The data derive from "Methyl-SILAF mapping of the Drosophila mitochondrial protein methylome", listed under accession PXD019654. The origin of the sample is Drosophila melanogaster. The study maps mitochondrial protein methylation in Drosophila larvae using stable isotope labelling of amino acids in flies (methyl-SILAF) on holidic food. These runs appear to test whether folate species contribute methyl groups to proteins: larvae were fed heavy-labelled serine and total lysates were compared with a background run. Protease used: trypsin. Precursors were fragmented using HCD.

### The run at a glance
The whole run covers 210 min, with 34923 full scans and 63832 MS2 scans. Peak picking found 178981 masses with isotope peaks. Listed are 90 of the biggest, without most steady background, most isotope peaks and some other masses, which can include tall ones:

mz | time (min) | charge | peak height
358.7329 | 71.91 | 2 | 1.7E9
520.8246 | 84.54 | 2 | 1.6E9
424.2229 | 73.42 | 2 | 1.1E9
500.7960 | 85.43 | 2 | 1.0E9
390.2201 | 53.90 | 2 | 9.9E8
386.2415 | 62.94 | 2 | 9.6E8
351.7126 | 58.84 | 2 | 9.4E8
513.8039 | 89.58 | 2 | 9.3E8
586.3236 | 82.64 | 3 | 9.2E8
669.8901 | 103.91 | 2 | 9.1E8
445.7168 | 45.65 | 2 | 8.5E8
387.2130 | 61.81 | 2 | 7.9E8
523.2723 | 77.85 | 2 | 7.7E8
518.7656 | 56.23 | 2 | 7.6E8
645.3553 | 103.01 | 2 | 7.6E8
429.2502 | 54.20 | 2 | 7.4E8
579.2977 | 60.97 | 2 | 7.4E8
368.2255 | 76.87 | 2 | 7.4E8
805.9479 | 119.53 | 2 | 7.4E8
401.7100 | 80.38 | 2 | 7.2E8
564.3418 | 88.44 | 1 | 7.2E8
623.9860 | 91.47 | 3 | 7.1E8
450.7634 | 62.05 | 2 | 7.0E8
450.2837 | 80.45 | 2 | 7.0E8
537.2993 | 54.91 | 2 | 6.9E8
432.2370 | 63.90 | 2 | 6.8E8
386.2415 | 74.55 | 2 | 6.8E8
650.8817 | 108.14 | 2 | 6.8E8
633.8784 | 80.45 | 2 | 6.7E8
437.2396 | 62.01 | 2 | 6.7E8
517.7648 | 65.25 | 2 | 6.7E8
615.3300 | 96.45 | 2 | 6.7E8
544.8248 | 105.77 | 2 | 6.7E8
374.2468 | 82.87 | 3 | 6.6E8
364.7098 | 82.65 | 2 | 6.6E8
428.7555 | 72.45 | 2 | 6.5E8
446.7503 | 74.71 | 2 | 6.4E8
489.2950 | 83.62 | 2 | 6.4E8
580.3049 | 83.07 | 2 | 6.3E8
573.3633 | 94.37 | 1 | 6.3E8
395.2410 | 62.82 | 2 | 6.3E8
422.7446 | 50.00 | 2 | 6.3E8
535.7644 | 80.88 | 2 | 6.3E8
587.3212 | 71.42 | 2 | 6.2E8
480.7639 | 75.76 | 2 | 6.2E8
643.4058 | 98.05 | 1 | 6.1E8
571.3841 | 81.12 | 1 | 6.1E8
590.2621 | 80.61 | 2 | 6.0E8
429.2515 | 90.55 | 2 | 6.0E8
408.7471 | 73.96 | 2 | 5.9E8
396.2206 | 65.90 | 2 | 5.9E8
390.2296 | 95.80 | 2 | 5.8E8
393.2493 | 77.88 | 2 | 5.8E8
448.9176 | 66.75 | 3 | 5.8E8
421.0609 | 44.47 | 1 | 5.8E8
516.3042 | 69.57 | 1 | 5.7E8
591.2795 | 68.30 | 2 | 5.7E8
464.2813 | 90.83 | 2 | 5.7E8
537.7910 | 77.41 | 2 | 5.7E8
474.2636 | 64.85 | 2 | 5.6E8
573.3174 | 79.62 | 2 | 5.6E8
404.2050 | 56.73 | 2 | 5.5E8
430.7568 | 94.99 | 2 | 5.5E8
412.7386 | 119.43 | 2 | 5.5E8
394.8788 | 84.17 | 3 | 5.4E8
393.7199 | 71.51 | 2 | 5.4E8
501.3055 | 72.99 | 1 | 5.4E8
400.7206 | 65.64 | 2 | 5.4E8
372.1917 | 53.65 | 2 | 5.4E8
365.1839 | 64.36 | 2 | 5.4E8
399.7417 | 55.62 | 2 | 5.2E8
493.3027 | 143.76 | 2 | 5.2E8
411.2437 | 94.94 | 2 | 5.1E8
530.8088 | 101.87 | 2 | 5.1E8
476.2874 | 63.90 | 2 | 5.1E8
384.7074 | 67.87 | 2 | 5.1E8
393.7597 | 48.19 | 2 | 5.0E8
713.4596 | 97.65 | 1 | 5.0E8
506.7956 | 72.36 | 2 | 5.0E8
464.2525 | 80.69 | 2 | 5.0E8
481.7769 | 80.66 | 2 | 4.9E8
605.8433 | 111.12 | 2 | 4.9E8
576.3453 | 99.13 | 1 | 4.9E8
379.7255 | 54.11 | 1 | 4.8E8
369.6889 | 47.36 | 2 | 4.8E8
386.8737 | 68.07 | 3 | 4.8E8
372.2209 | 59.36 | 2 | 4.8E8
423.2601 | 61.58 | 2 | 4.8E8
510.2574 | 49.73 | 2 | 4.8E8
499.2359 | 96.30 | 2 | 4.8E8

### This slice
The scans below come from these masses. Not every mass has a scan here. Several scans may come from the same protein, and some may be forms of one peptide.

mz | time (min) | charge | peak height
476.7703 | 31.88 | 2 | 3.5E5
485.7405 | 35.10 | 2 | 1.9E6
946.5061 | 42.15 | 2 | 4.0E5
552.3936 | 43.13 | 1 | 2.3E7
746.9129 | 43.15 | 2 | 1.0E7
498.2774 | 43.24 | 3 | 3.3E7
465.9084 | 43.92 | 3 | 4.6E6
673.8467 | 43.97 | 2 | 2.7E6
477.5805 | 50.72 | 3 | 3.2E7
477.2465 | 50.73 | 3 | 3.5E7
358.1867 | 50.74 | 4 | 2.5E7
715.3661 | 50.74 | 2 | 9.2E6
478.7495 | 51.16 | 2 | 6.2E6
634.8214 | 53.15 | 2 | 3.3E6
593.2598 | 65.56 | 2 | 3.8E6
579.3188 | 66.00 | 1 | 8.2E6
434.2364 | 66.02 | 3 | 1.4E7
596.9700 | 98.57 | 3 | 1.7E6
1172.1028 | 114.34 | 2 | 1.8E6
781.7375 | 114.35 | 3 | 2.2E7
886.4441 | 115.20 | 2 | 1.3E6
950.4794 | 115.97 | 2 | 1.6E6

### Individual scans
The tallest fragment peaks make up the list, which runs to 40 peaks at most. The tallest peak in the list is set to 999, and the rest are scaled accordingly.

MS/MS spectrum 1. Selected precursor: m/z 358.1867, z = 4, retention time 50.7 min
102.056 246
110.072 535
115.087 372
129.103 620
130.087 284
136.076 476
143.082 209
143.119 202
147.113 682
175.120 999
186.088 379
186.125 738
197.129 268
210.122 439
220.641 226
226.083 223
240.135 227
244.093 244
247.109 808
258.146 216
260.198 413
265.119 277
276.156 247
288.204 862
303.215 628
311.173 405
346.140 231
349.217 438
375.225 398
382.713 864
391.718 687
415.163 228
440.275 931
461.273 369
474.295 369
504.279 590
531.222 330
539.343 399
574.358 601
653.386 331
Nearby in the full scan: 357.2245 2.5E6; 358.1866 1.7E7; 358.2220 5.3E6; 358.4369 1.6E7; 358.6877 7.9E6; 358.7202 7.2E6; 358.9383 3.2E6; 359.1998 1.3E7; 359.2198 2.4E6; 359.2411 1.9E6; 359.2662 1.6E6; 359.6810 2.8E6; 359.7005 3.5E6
Ions assigned: 175.12 y1, 303.22 y2, 440.28 y3, 220.64 y3++, 539.34 y4, 653.39 y5, 391.72 y6++, 382.71 y6-H2O++, 346.14 b3-H2O, 531.22 b5-H2O, 102.06 a1, 265.12 a2, 110.07 immonium H, 136.08 immonium Y
Best candidate: EYANAVENVHKR
Estimated confidence: 99%
Protein: D.melanogaster coding region cloned by GAL4 enhancer trap line (Chchd3, Q24269)

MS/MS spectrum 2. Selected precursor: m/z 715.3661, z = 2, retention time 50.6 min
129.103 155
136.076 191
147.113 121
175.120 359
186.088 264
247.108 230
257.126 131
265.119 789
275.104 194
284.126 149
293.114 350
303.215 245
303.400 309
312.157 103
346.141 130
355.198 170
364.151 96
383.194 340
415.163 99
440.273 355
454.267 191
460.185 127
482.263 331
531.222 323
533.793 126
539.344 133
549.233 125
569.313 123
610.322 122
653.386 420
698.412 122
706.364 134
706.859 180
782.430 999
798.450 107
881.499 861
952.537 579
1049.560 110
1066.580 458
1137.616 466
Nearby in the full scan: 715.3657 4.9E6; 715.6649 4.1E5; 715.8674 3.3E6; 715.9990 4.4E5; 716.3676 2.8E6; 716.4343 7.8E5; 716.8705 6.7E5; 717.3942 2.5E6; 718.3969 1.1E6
The same neutral mass as scan 1, at another charge and at about the same time. Shared peaks include scan 1's y1, y2, y3, y4 and y5.
Ions assigned: 175.12 y1, 303.22 y2, 440.27 y3, 539.34 y4, 653.39 y5, 782.43 y6, 881.50 y7, 952.54 y8, 1066.58 y9, 533.79 y9++, 1137.62 y10, 569.31 y10++, 293.11 b2, 364.15 b3, 549.23 b5, 1049.56 y9-NH3, 275.10 b2-H2O, 346.14 b3-H2O, 460.19 b4-H2O, 531.22 b5-H2O, 265.12 a2, 706.36 parent-H2O++, 706.86 parent-NH3++, 186.09 int(AN), 257.13 int(ANA), 136.08 immonium Y
Best candidate: EYANAVENVHKR
Estimated confidence: 99%
Protein: D.melanogaster coding region cloned by GAL4 enhancer trap line (Chchd3, Q24269)

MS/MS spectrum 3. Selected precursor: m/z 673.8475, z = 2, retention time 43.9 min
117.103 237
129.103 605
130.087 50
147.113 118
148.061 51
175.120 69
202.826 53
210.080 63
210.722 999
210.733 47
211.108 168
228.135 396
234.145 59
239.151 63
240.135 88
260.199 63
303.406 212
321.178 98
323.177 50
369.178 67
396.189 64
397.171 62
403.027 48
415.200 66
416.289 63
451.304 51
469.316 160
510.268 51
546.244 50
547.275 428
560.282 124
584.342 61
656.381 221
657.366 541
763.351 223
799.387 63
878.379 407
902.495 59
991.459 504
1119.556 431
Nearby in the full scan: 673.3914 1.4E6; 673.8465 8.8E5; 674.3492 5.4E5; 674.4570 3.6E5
Ions assigned: no assignments
Best candidate: no peptide assigned

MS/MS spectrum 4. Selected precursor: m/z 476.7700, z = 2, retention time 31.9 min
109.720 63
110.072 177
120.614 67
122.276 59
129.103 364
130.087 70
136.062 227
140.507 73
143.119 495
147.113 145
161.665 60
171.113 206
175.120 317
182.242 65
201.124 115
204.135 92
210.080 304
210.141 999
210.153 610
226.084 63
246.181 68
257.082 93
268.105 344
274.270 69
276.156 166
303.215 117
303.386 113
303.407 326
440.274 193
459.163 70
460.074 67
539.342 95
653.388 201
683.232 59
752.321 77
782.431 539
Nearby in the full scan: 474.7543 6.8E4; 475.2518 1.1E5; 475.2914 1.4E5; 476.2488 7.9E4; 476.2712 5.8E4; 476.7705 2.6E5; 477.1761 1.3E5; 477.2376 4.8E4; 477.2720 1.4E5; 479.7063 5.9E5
Relative to scan 2, this peptide measures about 477.19 Da lighter. Recurring here: that scan's y1, y2, y3, y4, y5 and y6.
Ions assigned: 175.12 y1, 303.22 y2, 440.27 y3, 539.34 y4, 653.39 y5, 782.43 y6, 171.11 b2, 143.12 a2, 110.07 immonium H
Best candidate: AVENVHKR
Estimated confidence: 99%
Protein: D.melanogaster coding region cloned by GAL4 enhancer trap line (Chchd3, Q24269)

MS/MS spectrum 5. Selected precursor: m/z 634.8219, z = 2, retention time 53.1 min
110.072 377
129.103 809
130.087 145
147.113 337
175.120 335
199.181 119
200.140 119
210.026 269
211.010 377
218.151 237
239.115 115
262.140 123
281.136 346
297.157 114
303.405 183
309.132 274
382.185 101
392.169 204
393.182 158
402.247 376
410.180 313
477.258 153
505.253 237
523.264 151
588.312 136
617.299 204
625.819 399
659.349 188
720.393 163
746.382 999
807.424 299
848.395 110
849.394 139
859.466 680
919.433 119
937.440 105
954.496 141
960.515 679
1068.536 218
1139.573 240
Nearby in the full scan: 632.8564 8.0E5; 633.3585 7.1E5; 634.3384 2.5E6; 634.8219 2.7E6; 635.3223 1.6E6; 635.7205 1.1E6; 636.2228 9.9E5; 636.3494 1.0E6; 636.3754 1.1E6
Ions assigned: 175.12 y1, 402.25 y3, 588.31 y5, 659.35 y6, 746.38 y7, 859.47 y8, 960.52 y9, 309.13 b4, 410.18 b5, 523.26 b6, 392.17 b5-H2O, 505.25 b6-H2O, 849.39 b10-H2O, 281.14 a4, 382.19 a5, 625.82 parent-H2O++, 239.12 int(HT), 110.07 immonium H
Best candidate: GGGHTISAADVQR
Estimated confidence: 99%
Protein: D.melanogaster coding region cloned by GAL4 enhancer trap line (Chchd3, Q24269)

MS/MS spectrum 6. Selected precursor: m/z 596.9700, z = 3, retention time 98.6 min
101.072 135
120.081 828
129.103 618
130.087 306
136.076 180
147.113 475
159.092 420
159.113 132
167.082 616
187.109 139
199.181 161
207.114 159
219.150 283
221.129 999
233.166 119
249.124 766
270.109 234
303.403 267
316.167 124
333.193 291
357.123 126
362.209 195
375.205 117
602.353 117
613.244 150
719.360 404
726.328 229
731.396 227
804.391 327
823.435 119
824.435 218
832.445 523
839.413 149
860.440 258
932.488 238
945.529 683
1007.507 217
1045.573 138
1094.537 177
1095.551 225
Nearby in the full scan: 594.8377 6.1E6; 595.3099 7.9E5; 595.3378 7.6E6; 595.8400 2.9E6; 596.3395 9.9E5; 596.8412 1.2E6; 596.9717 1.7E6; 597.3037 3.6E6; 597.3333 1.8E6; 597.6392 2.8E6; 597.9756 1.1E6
Ions assigned: 147.11 y1, 333.19 y2, 804.39 y6, 932.49 y7, 1045.57 y8, 129.10 y1-H2O, 130.09 y1-NH3, 316.17 y2-NH3, 357.12 b3-NH3, 613.24 b5-H2O, 726.33 b6-H2O, 839.41 b7-H2O, 101.07 a1, 159.09 immonium W
Best candidate: QMNQELIKNDELWK
Estimated confidence: 90%
Protein: D.melanogaster coding region cloned by GAL4 enhancer trap line (Chchd3, Q24269)
Likely interfering peptide: TFLIEDQSLK (2+), giving 249.12 b2, 362.21 b3, 719.36 b6, 832.45 y7, 945.53 y8

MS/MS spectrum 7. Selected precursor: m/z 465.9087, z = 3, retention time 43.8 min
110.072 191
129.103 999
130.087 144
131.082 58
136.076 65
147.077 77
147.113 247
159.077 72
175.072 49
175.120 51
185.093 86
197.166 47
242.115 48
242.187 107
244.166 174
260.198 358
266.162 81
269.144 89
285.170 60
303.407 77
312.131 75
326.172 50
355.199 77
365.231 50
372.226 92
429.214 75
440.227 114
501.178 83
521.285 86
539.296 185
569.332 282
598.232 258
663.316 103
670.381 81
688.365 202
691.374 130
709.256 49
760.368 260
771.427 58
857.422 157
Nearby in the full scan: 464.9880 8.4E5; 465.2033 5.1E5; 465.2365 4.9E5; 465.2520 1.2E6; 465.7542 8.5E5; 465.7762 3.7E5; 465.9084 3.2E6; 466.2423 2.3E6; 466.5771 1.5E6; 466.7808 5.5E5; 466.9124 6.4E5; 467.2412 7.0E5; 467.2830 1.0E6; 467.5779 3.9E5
Ions assigned: 147.11 y1, 260.20 y2, 663.32 y5, 760.37 y6, 857.42 y7, 429.21 y7++, 175.07 b2, 312.13 b3, 440.23 b4, 539.30 b5, 129.10 y1-H2O, 130.09 y1-NH3, 242.19 y2-H2O, 521.29 b5-H2O, 147.08 a2, 365.23 int(HKV), 501.18 int(PC(+57.02)QD), 598.23 int(PPC(+57.02)QD), 110.07 immonium H
Best candidate: SSHKVPPC(+57.02)QDLK
Estimated confidence: 99%
Protein: D.melanogaster coding region cloned by GAL4 enhancer trap line (Chchd3, Q24269)

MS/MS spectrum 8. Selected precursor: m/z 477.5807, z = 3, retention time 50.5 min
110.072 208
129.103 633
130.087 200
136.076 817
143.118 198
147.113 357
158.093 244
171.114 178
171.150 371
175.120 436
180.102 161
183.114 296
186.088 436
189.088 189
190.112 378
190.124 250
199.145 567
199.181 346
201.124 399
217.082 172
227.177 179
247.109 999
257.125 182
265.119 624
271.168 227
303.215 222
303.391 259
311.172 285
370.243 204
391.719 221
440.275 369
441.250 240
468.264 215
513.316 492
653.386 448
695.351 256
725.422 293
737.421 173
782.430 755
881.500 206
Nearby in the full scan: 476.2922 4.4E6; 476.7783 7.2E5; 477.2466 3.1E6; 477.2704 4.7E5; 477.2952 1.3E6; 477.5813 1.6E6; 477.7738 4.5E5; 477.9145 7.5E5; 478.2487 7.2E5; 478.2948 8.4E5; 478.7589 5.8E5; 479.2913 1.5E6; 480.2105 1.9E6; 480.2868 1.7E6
Ions assigned: 175.12 y1, 303.22 y2, 440.28 y3, 653.39 y5, 782.43 y6, 391.72 y6++, 881.50 y7, 441.25 y7++, 158.09 y1-NH3, 265.12 a2, 257.13 int(ANA), 110.07 immonium H, 136.08 immonium Y
Best candidate: EYANAVENVHKR via the M+1 peak
Estimated confidence: 99%
Protein: D.melanogaster coding region cloned by GAL4 enhancer trap line (Chchd3, Q24269)

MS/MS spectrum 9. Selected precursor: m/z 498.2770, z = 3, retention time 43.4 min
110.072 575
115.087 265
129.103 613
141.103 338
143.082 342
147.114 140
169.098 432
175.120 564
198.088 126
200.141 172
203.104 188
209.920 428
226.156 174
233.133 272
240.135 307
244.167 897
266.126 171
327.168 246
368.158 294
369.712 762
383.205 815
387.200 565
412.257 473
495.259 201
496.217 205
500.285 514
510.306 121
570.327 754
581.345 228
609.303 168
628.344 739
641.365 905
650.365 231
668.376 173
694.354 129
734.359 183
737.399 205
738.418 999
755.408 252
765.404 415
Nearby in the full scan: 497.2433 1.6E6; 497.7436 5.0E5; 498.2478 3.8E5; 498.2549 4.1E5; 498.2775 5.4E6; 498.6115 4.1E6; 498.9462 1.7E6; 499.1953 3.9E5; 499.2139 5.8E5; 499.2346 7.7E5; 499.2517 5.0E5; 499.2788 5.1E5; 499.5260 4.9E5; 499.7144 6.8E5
Ions assigned: 147.11 y1, 244.17 y2, 412.26 y4, 570.33 y6, 641.37 y7, 738.42 y8, 369.71 y8++, 143.08 b2, 510.31 b6, 581.35 b7, 668.38 b8, 755.41 b9, 129.10 y1-H2O, 226.16 y2-H2O, 650.37 b8-H2O, 737.40 b9-H2O, 115.09 a2, 141.10 int(PA-CO), 169.10 int(PA), 200.14 int(AK), 240.14 int(PAA), 327.17 int(PAAS), 495.26 int(PAASPA)
Best candidate: AAAKPAASSPAASPAPK
Estimated confidence: 99%
Protein: D.melanogaster coding region cloned by GAL4 enhancer trap line (Chchd3, Q24269)

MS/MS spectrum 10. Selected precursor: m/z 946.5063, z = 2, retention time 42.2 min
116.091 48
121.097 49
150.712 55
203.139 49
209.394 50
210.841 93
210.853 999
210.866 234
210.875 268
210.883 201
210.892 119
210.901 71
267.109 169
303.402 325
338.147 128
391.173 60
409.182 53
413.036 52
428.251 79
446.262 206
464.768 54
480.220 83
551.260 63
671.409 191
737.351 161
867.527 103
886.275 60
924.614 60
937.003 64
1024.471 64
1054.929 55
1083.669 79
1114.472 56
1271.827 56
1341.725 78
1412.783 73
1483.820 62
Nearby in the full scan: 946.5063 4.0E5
Ions assigned: 446.26 y4, 671.41 y6, 867.53 y8, 267.11 b2, 338.15 b3, 409.18 b4, 480.22 b5, 551.26 b6, 1024.47 b10, 428.25 y4-H2O, 391.17 b4-H2O, 937.00 parent-H2O++
Best candidate: EHAAAAEESKPVPKPTTK via the M+1 peak
Estimated confidence: 90%
Protein: D.melanogaster coding region cloned by GAL4 enhancer trap line (Chchd3, Q24269)

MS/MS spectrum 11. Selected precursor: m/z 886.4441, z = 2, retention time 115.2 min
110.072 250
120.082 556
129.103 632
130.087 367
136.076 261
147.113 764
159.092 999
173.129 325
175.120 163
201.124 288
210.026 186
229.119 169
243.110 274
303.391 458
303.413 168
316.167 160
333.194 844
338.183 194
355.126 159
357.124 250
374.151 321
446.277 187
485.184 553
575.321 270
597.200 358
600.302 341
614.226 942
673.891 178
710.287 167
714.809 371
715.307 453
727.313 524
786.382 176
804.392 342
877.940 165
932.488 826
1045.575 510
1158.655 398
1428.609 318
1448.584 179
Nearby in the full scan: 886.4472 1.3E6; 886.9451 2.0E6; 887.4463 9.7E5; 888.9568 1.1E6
Compared with scan 6, this peptide measures about 17.01 Da lighter. Recurring here: that scan's y1, y2, y6, y7 and y8.
Ions assigned: 147.11 y1, 333.19 y2, 446.28 y3, 575.32 y4, 804.39 y6, 932.49 y7, 1045.58 y8, 1158.66 y9, 357.12 b3, 485.18 b4, 614.23 b5, 727.31 b6, 129.10 y1-H2O, 130.09 y1-NH3, 316.17 y2-NH3, 786.38 y6-H2O, 597.20 b5-NH3, 710.29 b6-NH3, 243.11 int(NQ), 374.15 int(MNQ), 159.09 immonium W
Best candidate: (-17.03)-QMNQELIKNDELWK
Estimated confidence: 99%
Protein: D.melanogaster coding region cloned by GAL4 enhancer trap line (Chchd3, Q24269)

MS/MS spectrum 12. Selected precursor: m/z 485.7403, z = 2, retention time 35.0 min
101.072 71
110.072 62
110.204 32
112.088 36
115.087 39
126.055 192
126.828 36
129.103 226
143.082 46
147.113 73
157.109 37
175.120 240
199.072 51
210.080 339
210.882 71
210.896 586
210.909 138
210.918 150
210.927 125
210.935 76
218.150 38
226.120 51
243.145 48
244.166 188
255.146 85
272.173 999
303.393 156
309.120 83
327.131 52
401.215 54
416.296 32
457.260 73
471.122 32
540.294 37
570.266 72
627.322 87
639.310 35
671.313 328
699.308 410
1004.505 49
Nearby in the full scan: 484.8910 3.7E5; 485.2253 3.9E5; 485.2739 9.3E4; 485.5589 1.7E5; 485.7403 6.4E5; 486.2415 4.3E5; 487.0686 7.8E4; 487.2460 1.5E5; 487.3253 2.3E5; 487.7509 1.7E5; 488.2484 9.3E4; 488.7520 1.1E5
Ions assigned: 175.12 y1, 272.17 y2, 401.22 y3, 199.07 b2, 327.13 b3, 570.27 b5, 699.31 b6, 157.11 y1-H2O, 255.15 y2-NH3, 540.29 y4-NH3, 627.32 y5-NH3, 309.12 b3-H2O, 671.31 a6, 101.07 immonium Q, 112.09 immonium R-NH3
Best candidate: (-17.03)-QSQSREPR
Estimated confidence: 85%
Next best: something else [15%]
Protein: D.melanogaster coding region cloned by GAL4 enhancer trap line (Chchd3, Q24269)

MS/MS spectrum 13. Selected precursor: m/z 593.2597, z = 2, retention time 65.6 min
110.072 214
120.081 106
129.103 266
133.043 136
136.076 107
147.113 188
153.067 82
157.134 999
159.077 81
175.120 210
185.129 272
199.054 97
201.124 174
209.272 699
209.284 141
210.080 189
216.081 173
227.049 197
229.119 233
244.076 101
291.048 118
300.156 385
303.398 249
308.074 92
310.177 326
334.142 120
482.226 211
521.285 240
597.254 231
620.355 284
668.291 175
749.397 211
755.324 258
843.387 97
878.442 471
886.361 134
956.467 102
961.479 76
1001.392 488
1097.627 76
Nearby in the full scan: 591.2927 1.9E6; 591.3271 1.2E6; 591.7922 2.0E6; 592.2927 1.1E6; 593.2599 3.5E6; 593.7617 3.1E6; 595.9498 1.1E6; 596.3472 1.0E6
Ions assigned: 175.12 y1, 521.29 y4, 620.36 y5, 749.40 y6, 878.44 y7, 308.07 b2, 961.48 y8-CH4SO, 244.08 b2-CH4SO, 133.04 a1, 120.08 immonium F
Best candidate: C(+57.02)M(+15.99)EEVAQFR
Estimated confidence: 99%
Protein: D.melanogaster coding region cloned by GAL4 enhancer trap line (Chchd3, Q24269)

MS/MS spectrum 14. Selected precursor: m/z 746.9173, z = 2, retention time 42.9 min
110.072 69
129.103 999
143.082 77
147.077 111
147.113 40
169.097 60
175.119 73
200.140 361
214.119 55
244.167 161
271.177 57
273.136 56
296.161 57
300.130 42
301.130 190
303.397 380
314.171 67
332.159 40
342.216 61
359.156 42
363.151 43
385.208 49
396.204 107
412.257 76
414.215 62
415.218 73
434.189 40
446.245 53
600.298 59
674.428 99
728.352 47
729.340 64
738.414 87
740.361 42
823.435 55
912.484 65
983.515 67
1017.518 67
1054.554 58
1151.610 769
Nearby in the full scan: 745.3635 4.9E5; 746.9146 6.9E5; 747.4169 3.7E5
The same neutral mass as scan 9, at another charge. Recurring here: that scan's b2, y1, y2, y4 and y8.
Ions assigned: 147.11 y1, 244.17 y2, 412.26 y4, 738.41 y8, 912.48 y10, 983.52 y11, 1054.55 y12, 1151.61 y13, 143.08 b2, 214.12 b3, 342.22 b4, 129.10 y1-H2O, 271.18 int(AAK)
Best candidate: AAAKPAASSPAASPAPK
Estimated confidence: 90%
Protein: D.melanogaster coding region cloned by GAL4 enhancer trap line (Chchd3, Q24269)

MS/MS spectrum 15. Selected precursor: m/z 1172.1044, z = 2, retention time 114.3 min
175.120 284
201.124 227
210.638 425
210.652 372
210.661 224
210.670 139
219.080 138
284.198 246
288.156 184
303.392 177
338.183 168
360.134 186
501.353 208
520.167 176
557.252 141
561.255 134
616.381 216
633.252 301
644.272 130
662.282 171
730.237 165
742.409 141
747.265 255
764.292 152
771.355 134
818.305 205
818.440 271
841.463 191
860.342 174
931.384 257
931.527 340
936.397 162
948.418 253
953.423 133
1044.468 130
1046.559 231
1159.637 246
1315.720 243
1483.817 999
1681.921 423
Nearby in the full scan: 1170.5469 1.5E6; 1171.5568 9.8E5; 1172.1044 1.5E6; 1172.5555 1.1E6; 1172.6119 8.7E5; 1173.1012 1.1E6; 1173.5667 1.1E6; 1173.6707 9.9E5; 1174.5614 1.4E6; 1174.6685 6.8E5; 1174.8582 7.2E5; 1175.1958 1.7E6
Ions assigned: 175.12 y1, 501.35 y4, 616.38 y5, 818.44 y7, 931.53 y8, 1046.56 y9, 1159.64 y10, 1315.72 y12, 1483.82 y14, 742.41 y14++, 1681.92 y16, 841.46 y16++, 201.12 b2, 288.16 b3, 662.28 b6, 644.27 b6-H2O, 219.08 int(SM)
Best candidate: TVSMENPTPAGVIDISDDVVKR
Estimated confidence: 99%
Protein: D.melanogaster coding region cloned by GAL4 enhancer trap line (Chchd3, Q24269)

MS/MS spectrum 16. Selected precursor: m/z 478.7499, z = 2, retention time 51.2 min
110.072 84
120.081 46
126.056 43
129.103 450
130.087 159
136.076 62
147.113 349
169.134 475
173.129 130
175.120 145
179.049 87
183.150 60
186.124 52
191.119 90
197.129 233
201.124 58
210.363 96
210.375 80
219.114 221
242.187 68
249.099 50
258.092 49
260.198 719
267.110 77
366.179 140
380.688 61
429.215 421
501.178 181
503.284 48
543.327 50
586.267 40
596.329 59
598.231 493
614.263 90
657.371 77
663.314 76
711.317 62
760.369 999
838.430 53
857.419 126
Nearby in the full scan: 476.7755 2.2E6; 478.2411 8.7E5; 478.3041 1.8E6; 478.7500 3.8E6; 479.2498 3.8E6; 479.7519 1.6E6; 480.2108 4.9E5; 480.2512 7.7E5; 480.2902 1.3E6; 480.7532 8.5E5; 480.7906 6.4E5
Against scan 7, the neutral mass is about 439.22 Da lighter. The peaks in common include scan 7's y1, y2, y5, y6, y7 and y7++.
Ions assigned: 147.11 y1, 260.20 y2, 503.28 y4, 663.31 y5, 760.37 y6, 380.69 y6++, 857.42 y7, 429.22 y7++, 197.13 b2, 129.10 y1-H2O, 130.09 y1-NH3, 242.19 y2-H2O, 169.13 a2, 258.09 int(PC(+57.02)), 501.18 int(PC(+57.02)QD), 598.23 int(PPC(+57.02)QD), 614.26 int(PC(+57.02)QDL), 711.32 int(PPC(+57.02)QDL)
Best candidate: VPPC(+57.02)QDLK
Estimated confidence: 99%
Protein: D.melanogaster coding region cloned by GAL4 enhancer trap line (Chchd3, Q24269)

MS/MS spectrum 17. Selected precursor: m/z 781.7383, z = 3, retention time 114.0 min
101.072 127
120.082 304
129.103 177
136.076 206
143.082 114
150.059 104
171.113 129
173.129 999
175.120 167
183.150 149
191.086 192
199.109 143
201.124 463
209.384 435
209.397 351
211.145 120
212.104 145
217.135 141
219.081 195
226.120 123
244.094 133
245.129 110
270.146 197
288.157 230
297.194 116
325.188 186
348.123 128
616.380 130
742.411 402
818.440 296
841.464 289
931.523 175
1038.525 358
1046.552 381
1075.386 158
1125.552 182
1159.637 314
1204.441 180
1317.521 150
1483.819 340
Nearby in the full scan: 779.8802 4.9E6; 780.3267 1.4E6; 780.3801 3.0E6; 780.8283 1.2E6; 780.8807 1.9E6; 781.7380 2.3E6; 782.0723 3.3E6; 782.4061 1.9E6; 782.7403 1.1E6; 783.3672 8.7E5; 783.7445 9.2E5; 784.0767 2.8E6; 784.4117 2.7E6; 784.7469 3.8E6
The same neutral mass as scan 15, in a different charge state and at about the same time. The peaks in common include scan 15's y5, y7, y8, y9, y10, y14, y14++ and y16++.
Ions assigned: 175.12 y1, 616.38 y5, 818.44 y7, 931.52 y8, 1046.55 y9, 1159.64 y10, 1483.82 y14, 742.41 y14++, 841.46 y16++, 201.12 b2, 288.16 b3, 270.15 b3-H2O, 173.13 a2, 171.11 int(PT-CO), 191.09 int(SM-CO), 199.11 int(PT), 212.10 int(NP), 219.08 int(SM), 226.12 int(PAG), 244.09 int(EN), 325.19 int(PAGV), 348.12 int(SME)
Best candidate: TVSMENPTPAGVIDISDDVVKR
Estimated confidence: 90%
Protein: D.melanogaster coding region cloned by GAL4 enhancer trap line (Chchd3, Q24269)

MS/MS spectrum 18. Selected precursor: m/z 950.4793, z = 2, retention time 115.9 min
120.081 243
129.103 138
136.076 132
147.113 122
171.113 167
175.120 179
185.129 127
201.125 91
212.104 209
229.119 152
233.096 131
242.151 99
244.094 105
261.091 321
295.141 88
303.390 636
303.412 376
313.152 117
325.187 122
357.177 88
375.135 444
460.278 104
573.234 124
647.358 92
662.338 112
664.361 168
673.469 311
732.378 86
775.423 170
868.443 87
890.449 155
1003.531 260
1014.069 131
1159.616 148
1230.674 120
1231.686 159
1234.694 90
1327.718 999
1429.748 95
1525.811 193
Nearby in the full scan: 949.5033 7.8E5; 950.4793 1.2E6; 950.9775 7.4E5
Ions assigned: 147.11 y1, 460.28 y4, 662.34 y6, 775.42 y7, 890.45 y8, 1003.53 y9, 1159.62 y11, 1230.67 y12, 1327.72 y13, 664.36 y13++, 1525.81 y15, 261.09 b2, 375.14 b3, 573.23 b5, 129.10 y1-H2O, 233.10 a2, 201.13 int(IS), 212.10 int(NP), 229.12 int(ID), 244.09 int(EN), 295.14 int(NPT-H2O), 313.15 int(NPT), 325.19 int(PAGV), 1231.69 y12 13C
Best candidate: MENPTPAGVIDISDDVVK
Estimated confidence: 99%
Protein: D.melanogaster coding region cloned by GAL4 enhancer trap line (Chchd3, Q24269)

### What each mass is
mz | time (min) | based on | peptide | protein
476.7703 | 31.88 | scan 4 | AVENVHKR | Chchd3
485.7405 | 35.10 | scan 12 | (-17.03)-QSQSREPR | Chchd3
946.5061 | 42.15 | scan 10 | EHAAAAEESKPVPKPTTK via the M+1 peak | Chchd3
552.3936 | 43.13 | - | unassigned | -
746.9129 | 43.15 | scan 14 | AAAKPAASSPAASPAPK | Chchd3
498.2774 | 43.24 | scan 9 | AAAKPAASSPAASPAPK | Chchd3
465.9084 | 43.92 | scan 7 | SSHKVPPC(+57.02)QDLK | Chchd3
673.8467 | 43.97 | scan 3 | unassigned | -
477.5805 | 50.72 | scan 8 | EYANAVENVHKR via the M+1 peak | Chchd3
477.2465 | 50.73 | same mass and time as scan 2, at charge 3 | EYANAVENVHKR | Chchd3
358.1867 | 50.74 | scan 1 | EYANAVENVHKR | Chchd3
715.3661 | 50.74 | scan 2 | EYANAVENVHKR | Chchd3
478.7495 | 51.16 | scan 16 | VPPC(+57.02)QDLK | Chchd3
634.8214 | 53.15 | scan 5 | GGGHTISAADVQR | Chchd3
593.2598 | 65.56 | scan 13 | C(+57.02)M(+15.99)EEVAQFR | Chchd3
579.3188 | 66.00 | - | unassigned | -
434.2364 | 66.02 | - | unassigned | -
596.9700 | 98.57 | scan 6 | QMNQELIKNDELWK | Chchd3
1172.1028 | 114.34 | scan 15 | TVSMENPTPAGVIDISDDVVKR | Chchd3
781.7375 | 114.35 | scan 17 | TVSMENPTPAGVIDISDDVVKR | Chchd3
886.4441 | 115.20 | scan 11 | (-17.03)-QMNQELIKNDELWK | Chchd3
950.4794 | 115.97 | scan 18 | MENPTPAGVIDISDDVVK | Chchd3

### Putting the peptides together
- Scans 1, 2, 4, 5, 6, 7, 8, 9, 10, 11, 12, 13, 14, 15, 16, 17 and 18: 12 peptides of D.melanogaster coding region cloned by GAL4 enhancer trap line (Chchd3, Q24269). These scans cover residues 5-34, 45-79, 93-119, 139-150, 156-167 and 184-192 of its 223 residues.